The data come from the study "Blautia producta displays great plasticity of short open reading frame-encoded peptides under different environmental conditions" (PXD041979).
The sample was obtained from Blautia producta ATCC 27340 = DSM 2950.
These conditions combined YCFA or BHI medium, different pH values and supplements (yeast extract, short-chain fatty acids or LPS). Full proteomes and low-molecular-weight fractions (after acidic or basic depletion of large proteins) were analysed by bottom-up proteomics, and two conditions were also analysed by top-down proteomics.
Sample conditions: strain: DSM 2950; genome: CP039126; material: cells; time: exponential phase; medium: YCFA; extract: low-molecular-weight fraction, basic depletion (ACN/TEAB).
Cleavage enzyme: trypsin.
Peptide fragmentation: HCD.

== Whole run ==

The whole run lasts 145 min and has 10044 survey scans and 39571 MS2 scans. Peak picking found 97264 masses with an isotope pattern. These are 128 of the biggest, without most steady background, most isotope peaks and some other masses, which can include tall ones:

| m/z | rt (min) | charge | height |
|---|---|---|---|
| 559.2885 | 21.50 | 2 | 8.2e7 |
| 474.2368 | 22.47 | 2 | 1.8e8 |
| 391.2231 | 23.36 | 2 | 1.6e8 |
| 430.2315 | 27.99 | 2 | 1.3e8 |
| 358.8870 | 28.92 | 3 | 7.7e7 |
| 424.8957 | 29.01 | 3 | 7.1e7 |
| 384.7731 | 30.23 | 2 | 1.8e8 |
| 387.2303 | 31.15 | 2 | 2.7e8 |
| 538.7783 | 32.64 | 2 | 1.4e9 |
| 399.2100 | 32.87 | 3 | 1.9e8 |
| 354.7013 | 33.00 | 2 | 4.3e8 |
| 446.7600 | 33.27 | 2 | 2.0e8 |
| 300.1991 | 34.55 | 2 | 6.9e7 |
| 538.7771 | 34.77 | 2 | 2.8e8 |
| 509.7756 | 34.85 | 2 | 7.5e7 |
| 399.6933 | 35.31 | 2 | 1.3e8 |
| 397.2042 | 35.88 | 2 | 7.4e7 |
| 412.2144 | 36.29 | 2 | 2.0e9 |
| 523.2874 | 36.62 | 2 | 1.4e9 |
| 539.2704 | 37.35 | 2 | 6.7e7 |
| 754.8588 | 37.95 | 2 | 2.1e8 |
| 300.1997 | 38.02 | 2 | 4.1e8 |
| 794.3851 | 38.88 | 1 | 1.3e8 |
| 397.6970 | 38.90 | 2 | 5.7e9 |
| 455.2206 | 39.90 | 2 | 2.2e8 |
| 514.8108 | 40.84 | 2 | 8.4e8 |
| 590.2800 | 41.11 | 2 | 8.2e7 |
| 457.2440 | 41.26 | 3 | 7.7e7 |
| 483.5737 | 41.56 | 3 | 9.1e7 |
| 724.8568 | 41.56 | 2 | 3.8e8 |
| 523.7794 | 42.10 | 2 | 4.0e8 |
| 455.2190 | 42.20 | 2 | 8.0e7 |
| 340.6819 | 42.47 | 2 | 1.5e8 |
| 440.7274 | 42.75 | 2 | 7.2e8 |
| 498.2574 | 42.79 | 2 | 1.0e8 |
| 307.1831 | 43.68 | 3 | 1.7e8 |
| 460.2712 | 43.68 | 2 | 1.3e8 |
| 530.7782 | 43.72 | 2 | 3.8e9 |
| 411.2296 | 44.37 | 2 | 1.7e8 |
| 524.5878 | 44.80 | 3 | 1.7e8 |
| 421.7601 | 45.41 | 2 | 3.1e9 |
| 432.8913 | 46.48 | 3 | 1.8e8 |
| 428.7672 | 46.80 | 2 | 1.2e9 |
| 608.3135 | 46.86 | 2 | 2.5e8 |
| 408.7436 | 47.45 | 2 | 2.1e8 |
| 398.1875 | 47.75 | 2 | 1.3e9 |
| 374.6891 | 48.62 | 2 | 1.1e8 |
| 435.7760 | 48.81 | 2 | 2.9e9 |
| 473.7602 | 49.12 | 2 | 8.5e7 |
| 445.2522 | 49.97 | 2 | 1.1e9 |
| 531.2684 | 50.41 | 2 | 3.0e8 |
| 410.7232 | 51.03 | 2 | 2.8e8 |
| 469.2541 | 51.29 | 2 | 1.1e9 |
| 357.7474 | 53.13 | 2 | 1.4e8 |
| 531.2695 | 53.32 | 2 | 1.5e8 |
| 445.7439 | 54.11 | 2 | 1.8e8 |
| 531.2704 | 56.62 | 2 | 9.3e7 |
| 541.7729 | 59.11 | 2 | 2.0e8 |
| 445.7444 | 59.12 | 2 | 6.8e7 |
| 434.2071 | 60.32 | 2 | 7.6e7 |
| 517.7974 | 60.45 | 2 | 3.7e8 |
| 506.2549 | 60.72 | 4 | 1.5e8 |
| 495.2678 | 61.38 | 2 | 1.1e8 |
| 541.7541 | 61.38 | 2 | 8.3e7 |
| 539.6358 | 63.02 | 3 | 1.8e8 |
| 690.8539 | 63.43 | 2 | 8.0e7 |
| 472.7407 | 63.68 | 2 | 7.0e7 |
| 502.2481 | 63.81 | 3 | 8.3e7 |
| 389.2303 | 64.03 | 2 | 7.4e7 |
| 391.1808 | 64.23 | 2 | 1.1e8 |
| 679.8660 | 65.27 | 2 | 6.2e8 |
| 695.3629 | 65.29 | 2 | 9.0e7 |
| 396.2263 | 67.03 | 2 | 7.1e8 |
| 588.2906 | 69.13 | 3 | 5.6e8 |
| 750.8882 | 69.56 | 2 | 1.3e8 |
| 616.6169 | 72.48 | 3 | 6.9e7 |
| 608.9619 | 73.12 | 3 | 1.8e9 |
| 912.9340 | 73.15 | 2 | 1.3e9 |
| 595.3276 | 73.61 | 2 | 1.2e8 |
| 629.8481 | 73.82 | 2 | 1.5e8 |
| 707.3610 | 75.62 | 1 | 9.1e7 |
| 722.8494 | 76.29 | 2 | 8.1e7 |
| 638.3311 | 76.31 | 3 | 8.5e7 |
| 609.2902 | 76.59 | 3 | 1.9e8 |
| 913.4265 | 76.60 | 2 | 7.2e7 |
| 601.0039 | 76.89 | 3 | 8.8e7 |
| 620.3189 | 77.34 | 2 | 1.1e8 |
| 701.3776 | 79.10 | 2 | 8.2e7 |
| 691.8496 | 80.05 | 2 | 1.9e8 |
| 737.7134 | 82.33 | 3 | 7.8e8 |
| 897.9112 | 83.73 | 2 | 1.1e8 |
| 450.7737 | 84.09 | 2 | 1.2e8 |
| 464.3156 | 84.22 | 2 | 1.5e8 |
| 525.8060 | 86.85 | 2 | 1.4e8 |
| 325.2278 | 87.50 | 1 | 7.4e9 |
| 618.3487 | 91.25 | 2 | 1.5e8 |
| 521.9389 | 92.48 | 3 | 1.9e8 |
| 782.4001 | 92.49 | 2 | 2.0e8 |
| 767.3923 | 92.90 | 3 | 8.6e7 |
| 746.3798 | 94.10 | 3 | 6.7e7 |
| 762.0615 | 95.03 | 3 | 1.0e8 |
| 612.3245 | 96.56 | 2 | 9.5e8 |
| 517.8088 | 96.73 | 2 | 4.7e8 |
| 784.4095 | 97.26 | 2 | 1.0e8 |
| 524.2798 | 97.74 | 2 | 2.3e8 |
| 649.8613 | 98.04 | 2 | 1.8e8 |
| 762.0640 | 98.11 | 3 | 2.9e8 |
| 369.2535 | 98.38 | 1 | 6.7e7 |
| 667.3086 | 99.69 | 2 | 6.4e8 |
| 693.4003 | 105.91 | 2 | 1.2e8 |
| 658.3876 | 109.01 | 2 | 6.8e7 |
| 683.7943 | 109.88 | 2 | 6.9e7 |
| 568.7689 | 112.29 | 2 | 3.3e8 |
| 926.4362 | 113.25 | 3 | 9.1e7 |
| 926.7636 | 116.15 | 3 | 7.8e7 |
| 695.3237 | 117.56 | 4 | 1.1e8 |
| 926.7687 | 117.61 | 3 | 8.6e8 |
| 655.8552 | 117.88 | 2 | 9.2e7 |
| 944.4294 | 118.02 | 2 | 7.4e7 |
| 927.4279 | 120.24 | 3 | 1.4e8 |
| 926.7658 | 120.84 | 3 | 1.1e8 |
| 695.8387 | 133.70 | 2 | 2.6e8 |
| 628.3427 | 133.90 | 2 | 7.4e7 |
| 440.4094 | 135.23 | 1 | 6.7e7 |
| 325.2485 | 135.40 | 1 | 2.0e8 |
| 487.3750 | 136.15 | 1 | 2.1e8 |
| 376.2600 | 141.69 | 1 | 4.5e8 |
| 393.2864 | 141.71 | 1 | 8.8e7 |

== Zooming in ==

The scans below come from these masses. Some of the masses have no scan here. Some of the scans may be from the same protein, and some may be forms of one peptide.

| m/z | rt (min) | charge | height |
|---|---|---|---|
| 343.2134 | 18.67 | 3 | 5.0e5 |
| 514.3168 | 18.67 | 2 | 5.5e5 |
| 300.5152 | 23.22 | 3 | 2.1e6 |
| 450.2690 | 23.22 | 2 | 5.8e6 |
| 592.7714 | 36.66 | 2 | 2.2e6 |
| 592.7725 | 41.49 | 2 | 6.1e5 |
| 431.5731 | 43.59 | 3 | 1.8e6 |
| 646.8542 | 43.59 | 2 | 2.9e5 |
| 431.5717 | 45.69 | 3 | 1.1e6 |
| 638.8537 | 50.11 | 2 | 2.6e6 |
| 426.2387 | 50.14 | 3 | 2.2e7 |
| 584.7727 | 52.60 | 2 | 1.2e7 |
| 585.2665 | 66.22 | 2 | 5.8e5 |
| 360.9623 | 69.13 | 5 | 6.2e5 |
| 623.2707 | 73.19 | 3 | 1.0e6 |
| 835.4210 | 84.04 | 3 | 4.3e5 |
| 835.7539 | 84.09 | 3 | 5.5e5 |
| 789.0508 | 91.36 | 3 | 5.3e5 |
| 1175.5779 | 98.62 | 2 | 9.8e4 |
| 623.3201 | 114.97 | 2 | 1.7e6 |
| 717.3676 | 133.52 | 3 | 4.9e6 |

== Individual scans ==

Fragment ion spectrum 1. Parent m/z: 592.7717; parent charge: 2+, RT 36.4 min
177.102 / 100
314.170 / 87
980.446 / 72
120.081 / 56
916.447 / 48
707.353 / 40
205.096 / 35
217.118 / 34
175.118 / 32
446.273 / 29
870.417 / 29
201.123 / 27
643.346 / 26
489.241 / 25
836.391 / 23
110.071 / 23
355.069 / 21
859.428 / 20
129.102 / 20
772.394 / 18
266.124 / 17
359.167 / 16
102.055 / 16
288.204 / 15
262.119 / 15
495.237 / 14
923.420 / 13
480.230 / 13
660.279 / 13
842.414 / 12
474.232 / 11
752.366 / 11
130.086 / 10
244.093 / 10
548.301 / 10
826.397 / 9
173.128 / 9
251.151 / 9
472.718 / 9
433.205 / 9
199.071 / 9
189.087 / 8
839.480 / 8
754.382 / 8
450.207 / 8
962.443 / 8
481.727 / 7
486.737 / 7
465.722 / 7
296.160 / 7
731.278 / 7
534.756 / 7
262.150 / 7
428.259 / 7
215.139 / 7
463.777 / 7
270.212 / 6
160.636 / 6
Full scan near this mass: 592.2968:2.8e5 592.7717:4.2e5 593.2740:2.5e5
Best hit: GFGSENM[+15.9949]SAIR, 99%
Source protein: Fumarate hydratase (GXM18_18340, A0ABX6JD79)
Peaks accounted for:
ion	m/z
y(1)	175.12
y(2)	288.20
y(4)	446.27
y(6)	707.35
y(7)	836.39
y(8)	923.42
y(9)	980.45
b(2)	205.10
b(3)	262.12
y(4)-H2O	428.26
y(7)-CH4SO	772.39
y(8)-CH4SO	859.43
y(9)-CH4SO	916.45
y(9)-H2O	962.44
y(9)-H2O++	481.73
a(2)	177.10
Imm-E	102.06
Imm-F	120.08

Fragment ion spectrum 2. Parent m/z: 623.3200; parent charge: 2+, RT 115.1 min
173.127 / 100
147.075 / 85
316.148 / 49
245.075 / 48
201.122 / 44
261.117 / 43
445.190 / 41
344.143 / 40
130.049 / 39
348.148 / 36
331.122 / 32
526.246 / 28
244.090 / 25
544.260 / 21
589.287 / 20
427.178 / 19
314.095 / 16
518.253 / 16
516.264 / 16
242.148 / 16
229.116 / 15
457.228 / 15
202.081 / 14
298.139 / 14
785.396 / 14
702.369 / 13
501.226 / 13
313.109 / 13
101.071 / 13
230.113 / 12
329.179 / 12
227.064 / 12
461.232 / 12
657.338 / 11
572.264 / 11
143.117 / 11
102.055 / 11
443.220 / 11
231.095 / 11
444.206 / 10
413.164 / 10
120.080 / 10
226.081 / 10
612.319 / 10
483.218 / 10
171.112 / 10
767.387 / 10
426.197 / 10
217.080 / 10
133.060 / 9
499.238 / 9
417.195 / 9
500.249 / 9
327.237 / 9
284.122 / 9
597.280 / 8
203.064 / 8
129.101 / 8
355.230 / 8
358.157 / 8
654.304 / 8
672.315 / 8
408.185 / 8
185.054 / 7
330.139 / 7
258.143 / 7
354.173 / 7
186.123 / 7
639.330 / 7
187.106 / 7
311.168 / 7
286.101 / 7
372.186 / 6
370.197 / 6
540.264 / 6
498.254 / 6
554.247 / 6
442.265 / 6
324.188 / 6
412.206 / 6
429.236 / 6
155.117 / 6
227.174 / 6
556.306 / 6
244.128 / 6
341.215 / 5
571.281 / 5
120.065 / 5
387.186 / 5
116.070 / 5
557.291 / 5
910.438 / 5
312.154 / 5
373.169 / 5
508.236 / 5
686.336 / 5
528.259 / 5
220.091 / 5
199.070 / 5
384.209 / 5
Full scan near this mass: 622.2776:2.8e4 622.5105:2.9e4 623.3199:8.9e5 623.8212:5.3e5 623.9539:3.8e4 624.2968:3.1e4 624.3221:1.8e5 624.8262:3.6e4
Best hit: SLDEVLAGLSNQ, 99%
Source protein: Flagellar export protein FliJ (GXM18_07570, A0ABX6J9J6)
Peaks accounted for:
ion	m/z
y(1)	147.08
y(2)	261.12
y(3)	348.15
y(4)	461.23
y(5)	518.25
y(6)	589.29
y(7)	702.37
b(2)	201.12
b(3)	316.15
b(4)	445.19
b(5)	544.26
b(6)	657.34
b(8)	785.40
y(1)-NH3	130.05
y(2)-NH3	244.09
y(3)-H2O	330.14
y(3)-NH3	331.12
y(4)-H2O	443.22
y(4)-NH3	444.21
y(5)-NH3	501.23
y(6)-H2O	571.28
y(6)-NH3	572.26
b(3)-H2O	298.14
b(4)-H2O	427.18
b(5)-H2O	526.25
b(6)-H2O	639.33
b(8)-H2O	767.39
a(2)	173.13
a(4)	417.20
a(5)	516.26
internal GL-CO	143.12
internal GL	171.11
internal SN	202.08
internal DE-CO	217.08
internal DE-H2O	227.06
internal LD	229.12
internal LAG	242.15
internal DE	245.08
internal GLS	258.14
internal AGLS	329.18
internal VLAG	341.22
internal DEV	344.14
internal LAGL	355.23
internal LDE	358.16
internal GLSN	372.19
internal LDEV	457.23
Imm-Q	101.07
Imm-E	102.06

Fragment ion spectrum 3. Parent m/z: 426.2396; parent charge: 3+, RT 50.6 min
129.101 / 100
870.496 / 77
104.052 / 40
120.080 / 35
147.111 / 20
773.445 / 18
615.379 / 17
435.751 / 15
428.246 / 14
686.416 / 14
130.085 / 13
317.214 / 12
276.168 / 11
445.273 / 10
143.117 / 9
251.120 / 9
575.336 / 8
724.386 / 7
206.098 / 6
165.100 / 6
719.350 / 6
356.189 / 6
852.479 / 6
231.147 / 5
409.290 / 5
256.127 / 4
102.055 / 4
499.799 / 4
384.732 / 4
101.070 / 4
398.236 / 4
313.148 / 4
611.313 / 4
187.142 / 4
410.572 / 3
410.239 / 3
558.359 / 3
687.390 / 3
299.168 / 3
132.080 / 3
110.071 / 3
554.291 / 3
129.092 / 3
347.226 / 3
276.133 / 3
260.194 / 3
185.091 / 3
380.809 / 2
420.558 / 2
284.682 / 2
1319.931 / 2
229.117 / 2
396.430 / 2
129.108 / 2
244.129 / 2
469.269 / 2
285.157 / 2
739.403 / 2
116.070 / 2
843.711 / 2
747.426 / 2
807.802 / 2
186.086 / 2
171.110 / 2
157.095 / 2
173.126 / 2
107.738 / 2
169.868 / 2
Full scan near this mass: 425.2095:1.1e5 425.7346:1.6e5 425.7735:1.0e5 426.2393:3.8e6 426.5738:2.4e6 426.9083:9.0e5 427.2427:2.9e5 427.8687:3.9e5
Best hit: MFKPSAGLQGIK, 99%
Source protein: Fumarate hydratase (GXM18_18340, A0ABX6JD79)
Peaks accounted for:
ion	m/z
y(1)	147.11
y(2)	260.19
y(3)	317.21
y(4)	445.27
y(5)	558.36
y(6)	615.38
y(7)	686.42
y(8)	773.45
y(9)	870.50
y(9)++	435.75
y(10)++	499.80
b(7)	719.35
y(1)-H2O	129.10
y(1)-NH3	130.09
y(4)-NH3	428.25
y(9)-H2O	852.48
a(2)	251.12
prec-NH3+++	420.56
internal GL-CO	143.12
internal PS-CO	157.10
internal GL	171.11
internal PS	185.09
internal QG	186.09
internal PSA	256.13
internal FK	276.17
internal GLQ	299.17
internal PSAG	313.15
internal GLQG	356.19
internal PSAGLQ	554.29
Imm-Q	101.07
Imm-M	104.05
Imm-F	120.08

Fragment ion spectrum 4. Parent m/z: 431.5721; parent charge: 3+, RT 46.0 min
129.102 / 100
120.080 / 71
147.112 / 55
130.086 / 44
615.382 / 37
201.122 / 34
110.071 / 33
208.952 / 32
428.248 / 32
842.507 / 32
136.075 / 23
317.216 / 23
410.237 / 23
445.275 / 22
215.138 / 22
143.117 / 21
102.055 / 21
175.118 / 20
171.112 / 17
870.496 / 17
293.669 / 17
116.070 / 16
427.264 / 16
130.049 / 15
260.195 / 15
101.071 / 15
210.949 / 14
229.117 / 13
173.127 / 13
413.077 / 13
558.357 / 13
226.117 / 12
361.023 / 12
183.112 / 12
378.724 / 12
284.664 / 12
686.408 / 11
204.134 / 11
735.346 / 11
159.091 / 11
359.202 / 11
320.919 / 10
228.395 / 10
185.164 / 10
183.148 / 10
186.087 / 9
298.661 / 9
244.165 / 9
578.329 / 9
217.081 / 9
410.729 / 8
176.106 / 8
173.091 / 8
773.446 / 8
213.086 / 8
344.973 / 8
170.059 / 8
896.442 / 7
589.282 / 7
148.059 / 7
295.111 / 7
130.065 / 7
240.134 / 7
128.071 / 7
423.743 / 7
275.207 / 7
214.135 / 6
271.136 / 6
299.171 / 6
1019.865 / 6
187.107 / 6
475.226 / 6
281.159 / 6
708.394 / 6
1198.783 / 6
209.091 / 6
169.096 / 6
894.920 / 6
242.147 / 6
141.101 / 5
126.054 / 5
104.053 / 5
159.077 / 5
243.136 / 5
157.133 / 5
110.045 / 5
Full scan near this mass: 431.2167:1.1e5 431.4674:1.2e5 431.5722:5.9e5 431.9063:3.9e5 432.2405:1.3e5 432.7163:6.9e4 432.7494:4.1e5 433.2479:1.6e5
Compared with scan 3, this peptide measures about 16.00 Da heavier. Recurring here: scan 3's y(2), y(3), y(4), y(5), y(6), y(7), y(8) and y(9). Moved by the same mass: scan 3's b(7) to 735.35.
Best hit: M[+15.9949]FKPSAGLQGIK, 99%
Source protein: Fumarate hydratase (GXM18_18340, A0ABX6JD79)
Peaks accounted for:
ion	m/z
y(1)	147.11
y(2)	260.20
y(3)	317.22
y(4)	445.28
y(5)	558.36
y(6)	615.38
y(7)	686.41
y(8)	773.45
y(9)	870.50
b(2)	295.11
b(7)	735.35
y(1)-H2O	129.10
y(1)-NH3	130.09
y(4)-H2O	427.26
y(4)-NH3	428.25
b(5)-H2O	589.28
prec-CH4SO+++	410.24
internal AGL	242.15
internal GLQ	299.17
Imm-Q	101.07
Imm-M	104.05
Imm-F	120.08

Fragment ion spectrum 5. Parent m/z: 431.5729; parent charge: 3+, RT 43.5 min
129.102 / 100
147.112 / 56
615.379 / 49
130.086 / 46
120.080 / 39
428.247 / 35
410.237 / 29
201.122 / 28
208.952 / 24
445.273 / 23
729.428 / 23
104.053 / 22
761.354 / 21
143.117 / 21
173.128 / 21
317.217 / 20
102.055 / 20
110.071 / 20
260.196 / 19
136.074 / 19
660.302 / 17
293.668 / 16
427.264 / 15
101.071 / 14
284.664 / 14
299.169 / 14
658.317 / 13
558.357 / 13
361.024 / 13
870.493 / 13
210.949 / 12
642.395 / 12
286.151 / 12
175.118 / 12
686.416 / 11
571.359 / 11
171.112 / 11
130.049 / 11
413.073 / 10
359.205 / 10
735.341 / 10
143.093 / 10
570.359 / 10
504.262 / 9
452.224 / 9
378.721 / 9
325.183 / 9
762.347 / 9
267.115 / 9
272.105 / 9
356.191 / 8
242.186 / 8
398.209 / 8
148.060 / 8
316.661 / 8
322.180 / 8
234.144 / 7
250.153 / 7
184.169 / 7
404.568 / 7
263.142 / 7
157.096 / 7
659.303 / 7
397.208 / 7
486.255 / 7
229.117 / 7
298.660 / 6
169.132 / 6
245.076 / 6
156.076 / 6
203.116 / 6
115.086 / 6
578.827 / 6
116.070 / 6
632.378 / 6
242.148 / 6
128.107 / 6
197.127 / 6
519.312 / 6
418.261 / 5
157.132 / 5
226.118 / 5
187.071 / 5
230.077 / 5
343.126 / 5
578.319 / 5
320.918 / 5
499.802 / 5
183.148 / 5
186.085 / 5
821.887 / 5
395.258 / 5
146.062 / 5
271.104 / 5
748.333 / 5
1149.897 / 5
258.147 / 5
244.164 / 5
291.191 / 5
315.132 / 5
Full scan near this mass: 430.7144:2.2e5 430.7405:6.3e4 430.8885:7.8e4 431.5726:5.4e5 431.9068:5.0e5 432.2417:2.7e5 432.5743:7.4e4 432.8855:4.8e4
Same precursor as scan 4, but 3 min earlier. Recurring here: that scan's y(1), y(2), y(3), y(4), y(5), y(6), y(7) and y(9).
Best hit: M[+15.9949]FKPSAGLQGIK, 99%
Source protein: Fumarate hydratase (GXM18_18340, A0ABX6JD79)
Peaks accounted for:
ion	m/z
y(1)	147.11
y(2)	260.20
y(3)	317.22
y(4)	445.27
y(5)	558.36
y(6)	615.38
y(7)	686.42
y(9)	870.49
y(10)++	499.80
b(7)	735.34
y(1)-H2O	129.10
y(1)-NH3	130.09
y(2)-H2O	242.19
y(4)-H2O	427.26
y(4)-NH3	428.25
y(8)-NH3++	378.72
b(3)-CH4SO	359.21
a(2)	267.12
prec-CH4SO+++	410.24
internal AGL	242.15
internal GLQ	299.17
internal GLQG	356.19
Imm-Q	101.07
Imm-M	104.05
Imm-F	120.08

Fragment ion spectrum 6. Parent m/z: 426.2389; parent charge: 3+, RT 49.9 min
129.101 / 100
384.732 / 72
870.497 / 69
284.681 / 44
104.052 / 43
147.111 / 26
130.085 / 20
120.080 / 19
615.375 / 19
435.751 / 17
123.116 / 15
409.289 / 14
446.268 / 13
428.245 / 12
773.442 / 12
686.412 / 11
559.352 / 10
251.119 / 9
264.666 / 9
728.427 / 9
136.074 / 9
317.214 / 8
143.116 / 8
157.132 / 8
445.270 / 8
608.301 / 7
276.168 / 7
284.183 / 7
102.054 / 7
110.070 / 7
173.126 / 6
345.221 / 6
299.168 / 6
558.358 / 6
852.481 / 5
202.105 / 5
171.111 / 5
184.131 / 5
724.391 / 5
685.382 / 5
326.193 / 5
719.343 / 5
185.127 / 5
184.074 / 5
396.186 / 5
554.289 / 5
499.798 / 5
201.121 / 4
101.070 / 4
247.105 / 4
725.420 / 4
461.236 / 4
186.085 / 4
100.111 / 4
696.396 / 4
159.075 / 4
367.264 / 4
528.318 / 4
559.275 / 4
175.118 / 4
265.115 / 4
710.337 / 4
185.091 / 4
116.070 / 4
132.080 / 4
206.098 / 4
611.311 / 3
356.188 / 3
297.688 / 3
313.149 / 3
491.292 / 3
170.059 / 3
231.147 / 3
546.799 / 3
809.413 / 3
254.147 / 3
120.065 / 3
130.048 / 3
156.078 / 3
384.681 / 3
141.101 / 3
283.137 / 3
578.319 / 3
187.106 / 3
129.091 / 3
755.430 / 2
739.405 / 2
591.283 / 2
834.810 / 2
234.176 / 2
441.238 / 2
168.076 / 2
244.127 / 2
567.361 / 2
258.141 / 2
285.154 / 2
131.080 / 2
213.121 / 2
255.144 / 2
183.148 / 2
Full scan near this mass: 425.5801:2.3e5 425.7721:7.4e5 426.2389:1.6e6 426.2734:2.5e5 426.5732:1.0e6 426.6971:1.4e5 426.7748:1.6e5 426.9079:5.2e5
Same precursor as scan 3. Recurring here: that scan's y(4), y(5), y(6), y(7), y(8), y(9), y(9)++ and y(10)++.
Best hit: MFKPSAGLQGIK, 99%
Source protein: Fumarate hydratase (GXM18_18340, A0ABX6JD79)
Peaks accounted for:
ion	m/z
y(1)	147.11
y(3)	317.21
y(4)	445.27
y(5)	558.36
y(6)	615.38
y(7)	686.41
y(8)	773.44
y(9)	870.50
y(9)++	435.75
y(10)++	499.80
b(5)	591.28
b(7)	719.34
y(1)-H2O	129.10
y(1)-NH3	130.09
y(4)-NH3	428.25
y(8)-H2O	755.43
y(9)-H2O	852.48
a(2)	251.12
internal GLQ	299.17
internal PSAG	313.15
internal GLQG	356.19
internal PSAGLQ	554.29
Imm-Q	101.07
Imm-M	104.05
Imm-F	120.08

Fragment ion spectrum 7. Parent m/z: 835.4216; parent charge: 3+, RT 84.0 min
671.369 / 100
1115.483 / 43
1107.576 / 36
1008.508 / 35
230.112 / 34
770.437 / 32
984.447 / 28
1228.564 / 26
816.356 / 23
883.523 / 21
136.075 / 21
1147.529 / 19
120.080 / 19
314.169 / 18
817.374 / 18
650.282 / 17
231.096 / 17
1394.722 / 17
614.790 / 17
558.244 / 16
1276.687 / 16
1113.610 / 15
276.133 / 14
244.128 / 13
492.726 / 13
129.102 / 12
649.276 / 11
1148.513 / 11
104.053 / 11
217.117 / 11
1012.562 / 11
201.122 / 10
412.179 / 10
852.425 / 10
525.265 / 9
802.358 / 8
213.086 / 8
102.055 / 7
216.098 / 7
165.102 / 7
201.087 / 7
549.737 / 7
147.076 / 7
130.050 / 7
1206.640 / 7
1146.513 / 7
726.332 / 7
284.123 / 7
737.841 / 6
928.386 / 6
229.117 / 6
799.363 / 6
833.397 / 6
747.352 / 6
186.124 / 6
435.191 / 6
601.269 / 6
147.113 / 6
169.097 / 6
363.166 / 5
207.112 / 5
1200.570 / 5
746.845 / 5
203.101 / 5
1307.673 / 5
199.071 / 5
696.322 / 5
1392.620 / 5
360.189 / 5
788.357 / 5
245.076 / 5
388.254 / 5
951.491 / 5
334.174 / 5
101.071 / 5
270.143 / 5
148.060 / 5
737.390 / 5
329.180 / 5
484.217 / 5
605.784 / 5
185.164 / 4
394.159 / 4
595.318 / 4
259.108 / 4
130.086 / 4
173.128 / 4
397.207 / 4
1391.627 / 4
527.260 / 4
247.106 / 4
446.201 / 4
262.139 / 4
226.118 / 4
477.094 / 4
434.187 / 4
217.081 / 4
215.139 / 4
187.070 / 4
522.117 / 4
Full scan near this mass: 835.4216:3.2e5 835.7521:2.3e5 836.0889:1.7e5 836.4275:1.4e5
Best hit: RGNTGDNTPAMIYTEIVPGEQIK, 99%
Source protein: Fumarate hydratase (GXM18_18340, A0ABX6JD79)
Peaks accounted for:
ion	m/z
y(1)	147.11
y(3)	388.25
y(6)	671.37
y(7)	770.44
y(8)	883.52
y(9)	1012.56
y(10)	1113.61
y(11)	1276.69
b(6)	601.27
b(8)	816.36
b(10)	984.45
b(10)++	492.73
b(11)	1115.48
b(11)++	558.24
b(12)	1228.56
b(12)++	614.79
b(13)	1391.63
b(13)++	696.32
b(14)++	746.85
y(1)-H2O	129.10
y(1)-NH3	130.09
b(10)-NH3++	484.22
b(11)-NH3++	549.74
b(12)-H2O++	605.78
b(14)-H2O++	737.84
b(15)-H2O++	802.36
a(8)	788.36
a(12)	1200.57
internal PA	169.10
internal GE	187.07
internal TE-CO	203.10
internal TE-H2O	213.09
internal NT	216.10
internal TE	231.10
internal TPA	270.14
internal PGE	284.12
internal YTE	394.16
internal PGEQ	412.18
internal PGEQI	525.27
Imm-Q	101.07
Imm-E	102.06
Imm-M	104.05
Imm-Y	136.08
b(14)++ isotope	747.35
b(13) isotope	1392.62

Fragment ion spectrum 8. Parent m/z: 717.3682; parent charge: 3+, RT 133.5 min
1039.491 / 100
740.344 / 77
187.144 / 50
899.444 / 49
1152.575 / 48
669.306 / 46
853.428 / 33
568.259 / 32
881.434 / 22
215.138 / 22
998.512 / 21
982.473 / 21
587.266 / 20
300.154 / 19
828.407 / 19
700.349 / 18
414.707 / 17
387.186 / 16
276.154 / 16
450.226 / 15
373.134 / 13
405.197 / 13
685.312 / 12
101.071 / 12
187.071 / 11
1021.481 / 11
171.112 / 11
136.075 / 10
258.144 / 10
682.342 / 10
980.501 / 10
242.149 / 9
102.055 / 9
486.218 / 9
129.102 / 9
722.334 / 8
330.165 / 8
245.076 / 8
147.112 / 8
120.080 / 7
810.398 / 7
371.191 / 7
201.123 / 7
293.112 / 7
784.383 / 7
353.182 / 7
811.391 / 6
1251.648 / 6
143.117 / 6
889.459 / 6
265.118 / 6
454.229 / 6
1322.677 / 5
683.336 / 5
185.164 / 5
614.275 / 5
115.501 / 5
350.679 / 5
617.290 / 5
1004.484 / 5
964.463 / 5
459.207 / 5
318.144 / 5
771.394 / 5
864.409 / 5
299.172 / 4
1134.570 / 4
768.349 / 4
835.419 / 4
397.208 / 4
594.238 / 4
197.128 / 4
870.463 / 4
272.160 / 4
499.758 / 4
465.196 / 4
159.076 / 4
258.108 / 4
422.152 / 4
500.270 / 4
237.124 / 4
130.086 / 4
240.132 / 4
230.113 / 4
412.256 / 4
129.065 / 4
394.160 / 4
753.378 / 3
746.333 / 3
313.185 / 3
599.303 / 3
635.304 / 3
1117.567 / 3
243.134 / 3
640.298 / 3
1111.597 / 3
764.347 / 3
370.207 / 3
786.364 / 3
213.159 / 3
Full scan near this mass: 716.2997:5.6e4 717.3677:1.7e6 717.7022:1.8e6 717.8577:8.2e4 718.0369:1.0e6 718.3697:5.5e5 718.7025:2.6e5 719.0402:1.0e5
Best hit: TLDEQLQAVIGEIATYEEK, 99%
Source protein: Flagellar export protein FliJ (GXM18_07570, A0ABX6J9J6)
Peaks accounted for:
ion	m/z
y(1)	147.11
y(2)	276.15
y(3)	405.20
y(4)	568.26
y(5)	669.31
y(6)	740.34
y(7)	853.43
y(8)	982.47
y(9)	1039.49
y(10)	1152.58
y(11)	1251.65
y(12)	1322.68
b(2)	215.14
b(3)	330.17
b(4)	459.21
b(5)	587.27
b(6)	700.35
b(7)	828.41
b(8)	899.44
b(9)	998.51
b(10)	1111.60
y(1)-H2O	129.10
y(1)-NH3	130.09
y(2)-H2O	258.14
y(3)-H2O	387.19
y(6)-H2O	722.33
y(7)-H2O	835.42
y(8)-H2O	964.46
y(9)-H2O	1021.48
y(10)-H2O	1134.57
b(2)-H2O	197.13
b(6)-H2O	682.34
b(7)-H2O	810.40
b(8)-H2O	881.43
b(9)-H2O	980.50
a(2)	187.14
internal AV-CO	143.12
internal GE-CO	159.08
internal AV	171.11
internal VI-CO	185.16
internal GE	187.07
internal VI	213.16
internal EQ-CO	230.11
internal TY-CO	237.12
internal QL	242.15
internal EI	243.13
internal DE	245.08
internal EQ	258.11
internal TY	265.12
internal YE	293.11
internal QAV	299.17
internal IGE	300.15
internal LQA	313.19
internal EQL-H2O	353.18
internal QLQ	370.21
internal EQL	371.19
internal DEQ	373.13
internal TYE	394.16
internal LQAV	412.26
internal YEE	422.15
internal ATYE	465.20
internal LDEQ	486.22
Imm-Q	101.07
Imm-E	102.06
Imm-Y	136.08

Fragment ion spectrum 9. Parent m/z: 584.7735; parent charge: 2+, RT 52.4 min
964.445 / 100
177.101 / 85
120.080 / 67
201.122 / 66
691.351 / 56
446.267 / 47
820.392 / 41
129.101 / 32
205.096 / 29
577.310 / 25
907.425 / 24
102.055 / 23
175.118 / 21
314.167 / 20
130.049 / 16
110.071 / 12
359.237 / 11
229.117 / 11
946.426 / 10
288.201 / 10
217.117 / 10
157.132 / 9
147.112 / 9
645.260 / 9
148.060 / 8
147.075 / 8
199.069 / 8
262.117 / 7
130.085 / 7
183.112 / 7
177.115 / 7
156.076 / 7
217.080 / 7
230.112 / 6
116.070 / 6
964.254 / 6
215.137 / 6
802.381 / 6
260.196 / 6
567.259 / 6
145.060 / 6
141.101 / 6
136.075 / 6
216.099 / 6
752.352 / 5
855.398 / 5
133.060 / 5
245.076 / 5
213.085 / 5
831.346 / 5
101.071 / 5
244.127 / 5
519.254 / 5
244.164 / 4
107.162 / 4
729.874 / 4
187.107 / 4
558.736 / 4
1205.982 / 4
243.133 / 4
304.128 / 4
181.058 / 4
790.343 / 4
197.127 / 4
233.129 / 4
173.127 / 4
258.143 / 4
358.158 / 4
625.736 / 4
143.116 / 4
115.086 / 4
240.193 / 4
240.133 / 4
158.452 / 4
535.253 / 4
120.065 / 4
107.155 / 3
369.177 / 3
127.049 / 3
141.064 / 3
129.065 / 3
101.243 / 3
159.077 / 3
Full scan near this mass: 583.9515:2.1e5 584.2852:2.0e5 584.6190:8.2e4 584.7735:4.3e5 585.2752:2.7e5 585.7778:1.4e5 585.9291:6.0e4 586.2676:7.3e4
Relative to scan 1, this peptide measures about 16.00 Da lighter. Shared peaks include that scan's b(2), b(3), y(1), y(2) and y(4). Moved by the same mass: that scan's y(6) to 691.35, y(7) to 820.39, y(8) to 907.43, y(9) to 964.45.
Best hit: GFGSENMSAIR, 99%
Source protein: Fumarate hydratase (GXM18_18340, A0ABX6JD79)
Peaks accounted for:
ion	m/z
y(1)	175.12
y(2)	288.20
y(3)	359.24
y(4)	446.27
y(5)	577.31
y(6)	691.35
y(7)	820.39
y(8)	907.43
y(9)	964.45
b(2)	205.10
b(3)	262.12
y(7)-H2O	802.38
y(9)-H2O	946.43
a(2)	177.10
internal GS-H2O	127.05
internal SA-H2O	141.06
internal GS	145.06
internal SA	159.08
internal SE-H2O	199.07
internal SE	217.08
Imm-E	102.06
Imm-F	120.08

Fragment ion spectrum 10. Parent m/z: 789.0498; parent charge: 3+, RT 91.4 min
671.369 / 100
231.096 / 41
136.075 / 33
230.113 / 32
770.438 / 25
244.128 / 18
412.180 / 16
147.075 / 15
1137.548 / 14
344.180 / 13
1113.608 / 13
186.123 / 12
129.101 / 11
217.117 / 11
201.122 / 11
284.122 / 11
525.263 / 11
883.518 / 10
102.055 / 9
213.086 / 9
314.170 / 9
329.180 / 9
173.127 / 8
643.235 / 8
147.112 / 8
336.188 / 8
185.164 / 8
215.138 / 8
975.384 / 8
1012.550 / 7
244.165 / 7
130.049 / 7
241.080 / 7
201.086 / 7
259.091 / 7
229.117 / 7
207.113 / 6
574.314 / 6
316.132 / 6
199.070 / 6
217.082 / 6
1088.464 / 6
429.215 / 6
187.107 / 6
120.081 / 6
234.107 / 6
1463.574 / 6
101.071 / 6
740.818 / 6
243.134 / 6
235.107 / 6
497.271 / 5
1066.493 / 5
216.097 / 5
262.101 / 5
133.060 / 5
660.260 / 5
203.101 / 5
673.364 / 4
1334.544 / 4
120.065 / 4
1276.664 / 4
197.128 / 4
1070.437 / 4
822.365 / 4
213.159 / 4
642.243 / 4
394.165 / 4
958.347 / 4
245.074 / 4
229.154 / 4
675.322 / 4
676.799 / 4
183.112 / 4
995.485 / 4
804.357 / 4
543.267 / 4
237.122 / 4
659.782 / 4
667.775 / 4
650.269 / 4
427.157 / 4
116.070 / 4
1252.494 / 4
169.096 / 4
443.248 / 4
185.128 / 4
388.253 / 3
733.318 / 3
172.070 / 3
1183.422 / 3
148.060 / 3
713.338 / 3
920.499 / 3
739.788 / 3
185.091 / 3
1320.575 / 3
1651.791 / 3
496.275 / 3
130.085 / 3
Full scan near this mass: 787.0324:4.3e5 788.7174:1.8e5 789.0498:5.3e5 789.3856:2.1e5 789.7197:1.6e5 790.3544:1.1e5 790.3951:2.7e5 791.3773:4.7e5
Best hit: GNTGDNTPAM[+15.9949]IYTEIVPGEQIK selected as M+1, 98%
Source protein: Fumarate hydratase (GXM18_18340, A0ABX6JD79)
Peaks accounted for:
ion	m/z
y(1)	147.11
y(3)	388.25
y(5)	574.31
y(6)	671.37
y(6)++	336.19
y(7)	770.44
y(8)	883.52
y(9)	1012.55
y(10)	1113.61
y(11)	1276.66
b(2)	172.07
b(7)	660.26
b(10)	975.38
b(11)	1088.46
y(1)-H2O	129.10
y(1)-NH3	130.09
b(5)-H2O	427.16
b(7)-H2O	642.24
b(7)-NH3	643.24
b(10)-NH3	958.35
b(11)-H2O	1070.44
b(13)-H2O	1334.54
internal PGE	284.12
internal PAM[+15.9949]	316.13
internal TEI	344.18
internal PGEQ	412.18
internal PAM[+15.9949]I	429.22
internal TEIV	443.25
internal PGEQI	525.26
Imm-Q	101.07
Imm-E	102.06
Imm-Y	136.08

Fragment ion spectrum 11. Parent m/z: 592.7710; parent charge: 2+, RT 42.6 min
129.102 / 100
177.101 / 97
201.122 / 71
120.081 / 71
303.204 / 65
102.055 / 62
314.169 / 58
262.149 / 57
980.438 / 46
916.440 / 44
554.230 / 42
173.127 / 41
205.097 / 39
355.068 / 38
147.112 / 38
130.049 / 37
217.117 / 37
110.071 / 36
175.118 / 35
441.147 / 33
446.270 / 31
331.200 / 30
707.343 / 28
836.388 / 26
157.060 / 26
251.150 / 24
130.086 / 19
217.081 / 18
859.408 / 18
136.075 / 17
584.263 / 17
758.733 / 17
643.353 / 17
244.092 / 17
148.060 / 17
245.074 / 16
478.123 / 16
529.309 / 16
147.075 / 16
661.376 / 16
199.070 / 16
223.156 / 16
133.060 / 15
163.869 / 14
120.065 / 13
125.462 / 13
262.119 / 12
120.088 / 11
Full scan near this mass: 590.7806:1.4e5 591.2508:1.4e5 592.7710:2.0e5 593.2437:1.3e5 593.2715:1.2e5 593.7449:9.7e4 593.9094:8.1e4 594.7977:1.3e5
The same precursor as scan 1, but 6 min later. Shared peaks include that scan's b(2), b(3), y(1), y(4), y(6), y(7) and y(9).
Best hit: GFGSENM[+15.9949]SAIR, 99%
Source protein: Fumarate hydratase (GXM18_18340, A0ABX6JD79)
Peaks accounted for:
ion	m/z
y(1)	175.12
y(4)	446.27
y(6)	707.34
y(7)	836.39
y(9)	980.44
b(2)	205.10
b(3)	262.12
y(5)-CH4SO	529.31
y(6)-CH4SO	643.35
y(9)-CH4SO	916.44
a(2)	177.10
prec-NH3++	584.26
Imm-E	102.06
Imm-F	120.08

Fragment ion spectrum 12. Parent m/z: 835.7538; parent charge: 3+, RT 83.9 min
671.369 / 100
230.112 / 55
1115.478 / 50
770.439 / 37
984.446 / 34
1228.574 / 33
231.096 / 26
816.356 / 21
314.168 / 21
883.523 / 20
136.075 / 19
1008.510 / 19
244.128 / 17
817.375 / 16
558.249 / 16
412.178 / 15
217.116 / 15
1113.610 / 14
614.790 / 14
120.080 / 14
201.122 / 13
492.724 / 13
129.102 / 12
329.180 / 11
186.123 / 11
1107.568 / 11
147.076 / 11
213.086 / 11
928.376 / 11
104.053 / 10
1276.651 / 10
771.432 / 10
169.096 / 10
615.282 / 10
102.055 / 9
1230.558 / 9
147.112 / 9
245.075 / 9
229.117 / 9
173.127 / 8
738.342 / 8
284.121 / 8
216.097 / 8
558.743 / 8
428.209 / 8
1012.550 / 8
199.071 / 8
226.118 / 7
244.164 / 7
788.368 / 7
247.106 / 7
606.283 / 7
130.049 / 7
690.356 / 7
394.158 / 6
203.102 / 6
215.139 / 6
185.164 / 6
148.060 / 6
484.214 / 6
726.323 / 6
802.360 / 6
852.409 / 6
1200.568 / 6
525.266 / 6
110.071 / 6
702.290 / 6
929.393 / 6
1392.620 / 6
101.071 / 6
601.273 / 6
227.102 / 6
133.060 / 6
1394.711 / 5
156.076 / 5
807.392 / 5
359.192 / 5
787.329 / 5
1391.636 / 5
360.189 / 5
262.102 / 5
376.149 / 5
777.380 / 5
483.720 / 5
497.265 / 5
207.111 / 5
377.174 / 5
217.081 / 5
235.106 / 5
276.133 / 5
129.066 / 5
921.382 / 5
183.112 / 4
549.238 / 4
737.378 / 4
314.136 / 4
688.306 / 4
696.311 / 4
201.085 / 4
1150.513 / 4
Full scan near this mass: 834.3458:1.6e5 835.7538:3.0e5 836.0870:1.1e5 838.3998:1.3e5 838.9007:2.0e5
Best hit: RGNTGDNTPAMIYTEIVPGEQIK selected as M+1, 99%
Source protein: Fumarate hydratase (GXM18_18340, A0ABX6JD79)
Peaks accounted for:
ion	m/z
y(1)	147.11
y(6)	671.37
y(7)	770.44
y(8)	883.52
y(9)	1012.55
y(10)	1113.61
b(6)	601.27
b(8)	816.36
b(10)	984.45
b(10)++	492.72
b(11)	1115.48
b(11)++	558.25
b(12)	1228.57
b(12)++	614.79
b(13)	1391.64
b(13)++	696.31
y(1)-H2O	129.10
b(3)-NH3++	156.08
b(10)-H2O++	483.72
b(10)-NH3++	484.21
b(11)-H2O++	549.24
b(12)-NH3++	606.28
b(14)-NH3++	738.34
b(15)-H2O++	802.36
a(12)	1200.57
internal PA	169.10
internal TE-CO	203.10
internal TE-H2O	213.09
internal NT	216.10
internal TE	231.10
internal PGE	284.12
internal YTE-H2O	376.15
internal YTE	394.16
internal PGEQ	412.18
internal GEQI	428.21
internal PGEQI	525.27
Imm-Q	101.07
Imm-E	102.06
Imm-M	104.05
Imm-Y	136.08

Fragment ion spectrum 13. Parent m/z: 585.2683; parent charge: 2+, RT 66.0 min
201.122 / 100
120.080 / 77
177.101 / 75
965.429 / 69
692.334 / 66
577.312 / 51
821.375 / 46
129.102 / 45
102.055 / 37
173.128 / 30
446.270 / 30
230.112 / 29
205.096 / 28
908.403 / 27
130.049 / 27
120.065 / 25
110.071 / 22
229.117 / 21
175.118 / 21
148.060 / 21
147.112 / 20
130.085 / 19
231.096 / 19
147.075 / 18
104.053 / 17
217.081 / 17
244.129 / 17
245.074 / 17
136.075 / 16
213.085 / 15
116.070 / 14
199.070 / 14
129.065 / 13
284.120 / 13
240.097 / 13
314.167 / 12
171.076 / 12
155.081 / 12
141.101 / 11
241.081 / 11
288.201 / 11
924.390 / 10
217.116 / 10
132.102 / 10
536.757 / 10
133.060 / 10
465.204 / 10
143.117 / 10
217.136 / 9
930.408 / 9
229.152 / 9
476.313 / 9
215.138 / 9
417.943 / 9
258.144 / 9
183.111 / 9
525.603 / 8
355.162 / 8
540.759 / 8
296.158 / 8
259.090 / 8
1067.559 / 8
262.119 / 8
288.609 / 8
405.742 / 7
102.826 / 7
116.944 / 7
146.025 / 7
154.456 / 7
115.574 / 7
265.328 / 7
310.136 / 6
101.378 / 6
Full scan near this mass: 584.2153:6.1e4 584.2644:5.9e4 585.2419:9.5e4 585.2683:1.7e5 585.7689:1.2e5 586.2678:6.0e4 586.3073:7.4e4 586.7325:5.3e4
Against scan 9, this peptide measures about 0.99 Da heavier. Recurring here: that scan's b(2), b(3), y(1), y(2), y(4) and y(5). Shifted by that mass: that scan's y(6) to 692.33, y(7) to 821.38, y(8) to 908.40, y(9) to 965.43.
Best hit: GFGSEN[+0.9840]MSAIR, 99%
Source protein: Fumarate hydratase (GXM18_18340, A0ABX6JD79)
Peaks accounted for:
ion	m/z
y(1)	175.12
y(2)	288.20
y(4)	446.27
y(5)	577.31
y(6)	692.33
y(7)	821.38
y(8)	908.40
y(9)	965.43
b(2)	205.10
b(3)	262.12
a(2)	177.10
Imm-E	102.06
Imm-M	104.05
Imm-F	120.08

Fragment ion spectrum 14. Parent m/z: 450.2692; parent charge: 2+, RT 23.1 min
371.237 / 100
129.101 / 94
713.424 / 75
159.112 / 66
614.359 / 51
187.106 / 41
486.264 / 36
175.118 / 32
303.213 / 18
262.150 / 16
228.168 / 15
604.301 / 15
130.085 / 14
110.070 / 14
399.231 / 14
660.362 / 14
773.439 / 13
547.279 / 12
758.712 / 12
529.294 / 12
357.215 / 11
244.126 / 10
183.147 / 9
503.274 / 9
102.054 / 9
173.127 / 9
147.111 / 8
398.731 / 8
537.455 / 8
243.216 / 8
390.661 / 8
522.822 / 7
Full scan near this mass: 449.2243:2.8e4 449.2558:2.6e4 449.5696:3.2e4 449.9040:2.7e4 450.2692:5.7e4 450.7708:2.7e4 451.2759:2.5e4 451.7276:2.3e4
Best hit: SVVKDPVR, 99%
Source protein: Fumarate hydratase (GXM18_18340, A0ABX6JD79)
Peaks accounted for:
ion	m/z
y(1)	175.12
y(3)	371.24
y(4)	486.26
y(5)	614.36
y(6)	713.42
y(6)++	357.22
b(2)	187.11
b(5)	529.29
a(2)	159.11
internal VK	228.17
internal KD	244.13

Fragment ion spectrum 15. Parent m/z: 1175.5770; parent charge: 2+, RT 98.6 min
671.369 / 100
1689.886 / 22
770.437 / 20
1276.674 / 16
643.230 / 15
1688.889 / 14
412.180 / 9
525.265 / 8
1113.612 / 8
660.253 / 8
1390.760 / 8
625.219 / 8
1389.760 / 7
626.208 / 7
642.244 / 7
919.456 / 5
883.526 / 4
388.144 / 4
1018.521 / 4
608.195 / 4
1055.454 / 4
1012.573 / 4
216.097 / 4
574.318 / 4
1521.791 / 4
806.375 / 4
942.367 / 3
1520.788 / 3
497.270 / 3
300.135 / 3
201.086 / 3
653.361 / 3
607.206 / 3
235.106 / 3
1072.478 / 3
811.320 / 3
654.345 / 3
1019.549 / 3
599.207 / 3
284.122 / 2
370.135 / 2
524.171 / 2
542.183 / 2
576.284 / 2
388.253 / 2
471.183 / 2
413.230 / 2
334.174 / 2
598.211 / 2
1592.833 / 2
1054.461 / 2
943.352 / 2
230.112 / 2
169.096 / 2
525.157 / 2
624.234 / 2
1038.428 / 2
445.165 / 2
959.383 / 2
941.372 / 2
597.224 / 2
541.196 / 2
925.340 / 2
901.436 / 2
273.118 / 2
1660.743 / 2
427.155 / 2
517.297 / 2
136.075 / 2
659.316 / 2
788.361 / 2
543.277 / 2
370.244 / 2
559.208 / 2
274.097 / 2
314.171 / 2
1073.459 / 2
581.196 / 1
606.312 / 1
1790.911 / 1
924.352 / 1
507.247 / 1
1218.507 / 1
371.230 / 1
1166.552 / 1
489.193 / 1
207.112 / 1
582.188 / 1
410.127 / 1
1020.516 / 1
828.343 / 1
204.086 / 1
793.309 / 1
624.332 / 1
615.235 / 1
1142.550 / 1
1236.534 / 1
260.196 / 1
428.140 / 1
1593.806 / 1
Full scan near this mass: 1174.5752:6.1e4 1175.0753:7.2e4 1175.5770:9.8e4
Best hit: GNTGDNTPAMIYTEIVPGEQIK selected as M+2, 95%
Source protein: Fumarate hydratase (GXM18_18340, A0ABX6JD79)
Peaks accounted for:
ion	m/z
y(2)	260.20
y(3)	388.25
y(4)	517.30
y(5)	574.32
y(6)	671.37
y(7)	770.44
y(8)	883.53
y(9)	1012.57
y(10)	1113.61
y(11)	1276.67
y(12)	1389.76
y(13)	1520.79
y(15)	1688.89
b(3)	273.12
b(5)	445.17
b(6)	559.21
b(7)	660.25
b(9)	828.34
b(10)	959.38
b(11)	1072.48
y(3)-H2O	370.24
y(3)-NH3	371.23
y(6)-H2O	653.36
y(6)-NH3	654.35
b(5)-H2O	427.16
b(5)-NH3	428.14
b(6)-H2O	541.20
b(6)-NH3	542.18
b(7)-H2O	642.24
b(7)-NH3	643.23
b(9)-NH3	811.32
b(10)-H2O	941.37
b(10)-NH3	942.37
b(11)-H2O	1054.46
b(11)-NH3	1055.45
b(12)-NH3	1218.51
b(16)-NH3	1660.74
internal PA	169.10
internal NT	216.10
internal PGE	284.12
internal PAM	300.14
internal NTGD	388.14
internal PGEQ	412.18
internal PGEQI	525.27
internal PAMIY	576.28
Imm-Y	136.08
y(12) isotope	1390.76
y(13) isotope	1521.79
y(15) isotope	1689.89

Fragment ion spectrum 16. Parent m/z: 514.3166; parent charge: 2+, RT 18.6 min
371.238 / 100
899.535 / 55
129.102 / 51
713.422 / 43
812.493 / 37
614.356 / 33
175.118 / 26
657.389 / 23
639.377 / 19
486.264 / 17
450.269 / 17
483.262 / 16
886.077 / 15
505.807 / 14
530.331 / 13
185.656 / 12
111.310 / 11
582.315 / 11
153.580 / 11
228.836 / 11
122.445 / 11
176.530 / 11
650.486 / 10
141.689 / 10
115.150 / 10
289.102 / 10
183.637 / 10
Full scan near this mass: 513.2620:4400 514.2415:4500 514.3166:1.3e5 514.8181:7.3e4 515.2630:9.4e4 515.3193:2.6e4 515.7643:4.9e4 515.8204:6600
Relative to scan 14, this peptide measures about 128.09 Da heavier. Shared peaks include that scan's y(1), y(3), y(4), y(5) and y(6). Shifted by that mass: scan 14's b(5) to 657.39 (b(6) here).
Best hit: KSVVKDPVR, 99%
Source protein: Fumarate hydratase (GXM18_18340, A0ABX6JD79)
Peaks accounted for:
ion	m/z
y(1)	175.12
y(3)	371.24
y(4)	486.26
y(5)	614.36
y(6)	713.42
y(7)	812.49
y(8)++	450.27
b(6)	657.39
b(6)-H2O	639.38

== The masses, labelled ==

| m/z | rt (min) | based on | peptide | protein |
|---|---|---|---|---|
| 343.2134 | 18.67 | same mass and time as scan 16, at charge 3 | KSVVKDPVR | Fumarate hydratase (A0ABX6JD79) |
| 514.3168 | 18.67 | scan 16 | KSVVKDPVR | Fumarate hydratase (A0ABX6JD79) |
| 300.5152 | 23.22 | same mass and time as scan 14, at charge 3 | SVVKDPVR | Fumarate hydratase (A0ABX6JD79) |
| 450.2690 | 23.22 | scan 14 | SVVKDPVR | Fumarate hydratase (A0ABX6JD79) |
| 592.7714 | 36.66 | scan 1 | GFGSENM[+15.9949]SAIR | Fumarate hydratase (A0ABX6JD79) |
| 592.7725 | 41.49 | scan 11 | GFGSENM[+15.9949]SAIR | Fumarate hydratase (A0ABX6JD79) |
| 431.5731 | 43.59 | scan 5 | M[+15.9949]FKPSAGLQGIK | Fumarate hydratase (A0ABX6JD79) |
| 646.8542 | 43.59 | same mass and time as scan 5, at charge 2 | M[+15.9949]FKPSAGLQGIK | Fumarate hydratase (A0ABX6JD79) |
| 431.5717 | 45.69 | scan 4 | M[+15.9949]FKPSAGLQGIK | Fumarate hydratase (A0ABX6JD79) |
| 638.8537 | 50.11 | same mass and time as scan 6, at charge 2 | MFKPSAGLQGIK | Fumarate hydratase (A0ABX6JD79) |
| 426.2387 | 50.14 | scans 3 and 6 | MFKPSAGLQGIK | Fumarate hydratase (A0ABX6JD79) |
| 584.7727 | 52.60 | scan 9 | GFGSENMSAIR | Fumarate hydratase (A0ABX6JD79) |
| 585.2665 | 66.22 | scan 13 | GFGSEN[+0.9840]MSAIR | Fumarate hydratase (A0ABX6JD79) |
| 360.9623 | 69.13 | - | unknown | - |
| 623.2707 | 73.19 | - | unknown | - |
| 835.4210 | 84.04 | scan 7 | RGNTGDNTPAMIYTEIVPGEQIK | Fumarate hydratase (A0ABX6JD79) |
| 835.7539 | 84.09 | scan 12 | RGNTGDNTPAMIYTEIVPGEQIK selected as M+1 | Fumarate hydratase (A0ABX6JD79) |
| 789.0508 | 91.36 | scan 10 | GNTGDNTPAM[+15.9949]IYTEIVPGEQIK selected as M+1 | Fumarate hydratase (A0ABX6JD79) |
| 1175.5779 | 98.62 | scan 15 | GNTGDNTPAMIYTEIVPGEQIK selected as M+2 | Fumarate hydratase (A0ABX6JD79) |
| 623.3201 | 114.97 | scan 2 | SLDEVLAGLSNQ | Flagellar export protein FliJ (A0ABX6J9J6) |
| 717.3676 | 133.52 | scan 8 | TLDEQLQAVIGEIATYEEK | Flagellar export protein FliJ (A0ABX6J9J6) |

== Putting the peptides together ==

- Scans 1, 3, 4, 5, 6, 7, 9, 10, 11, 12, 13, 14, 15 and 16: 6 peptides of Fumarate hydratase (GXM18_18340, A0ABX6JD79). These scans cover residues 108-139 and 146-168 of its 280 residues.
- Scans 2 and 8: 2 peptides of Flagellar export protein FliJ (GXM18_07570, A0ABX6J9J6). These scans cover residues 11-29 and 62-73 of its 73 residues.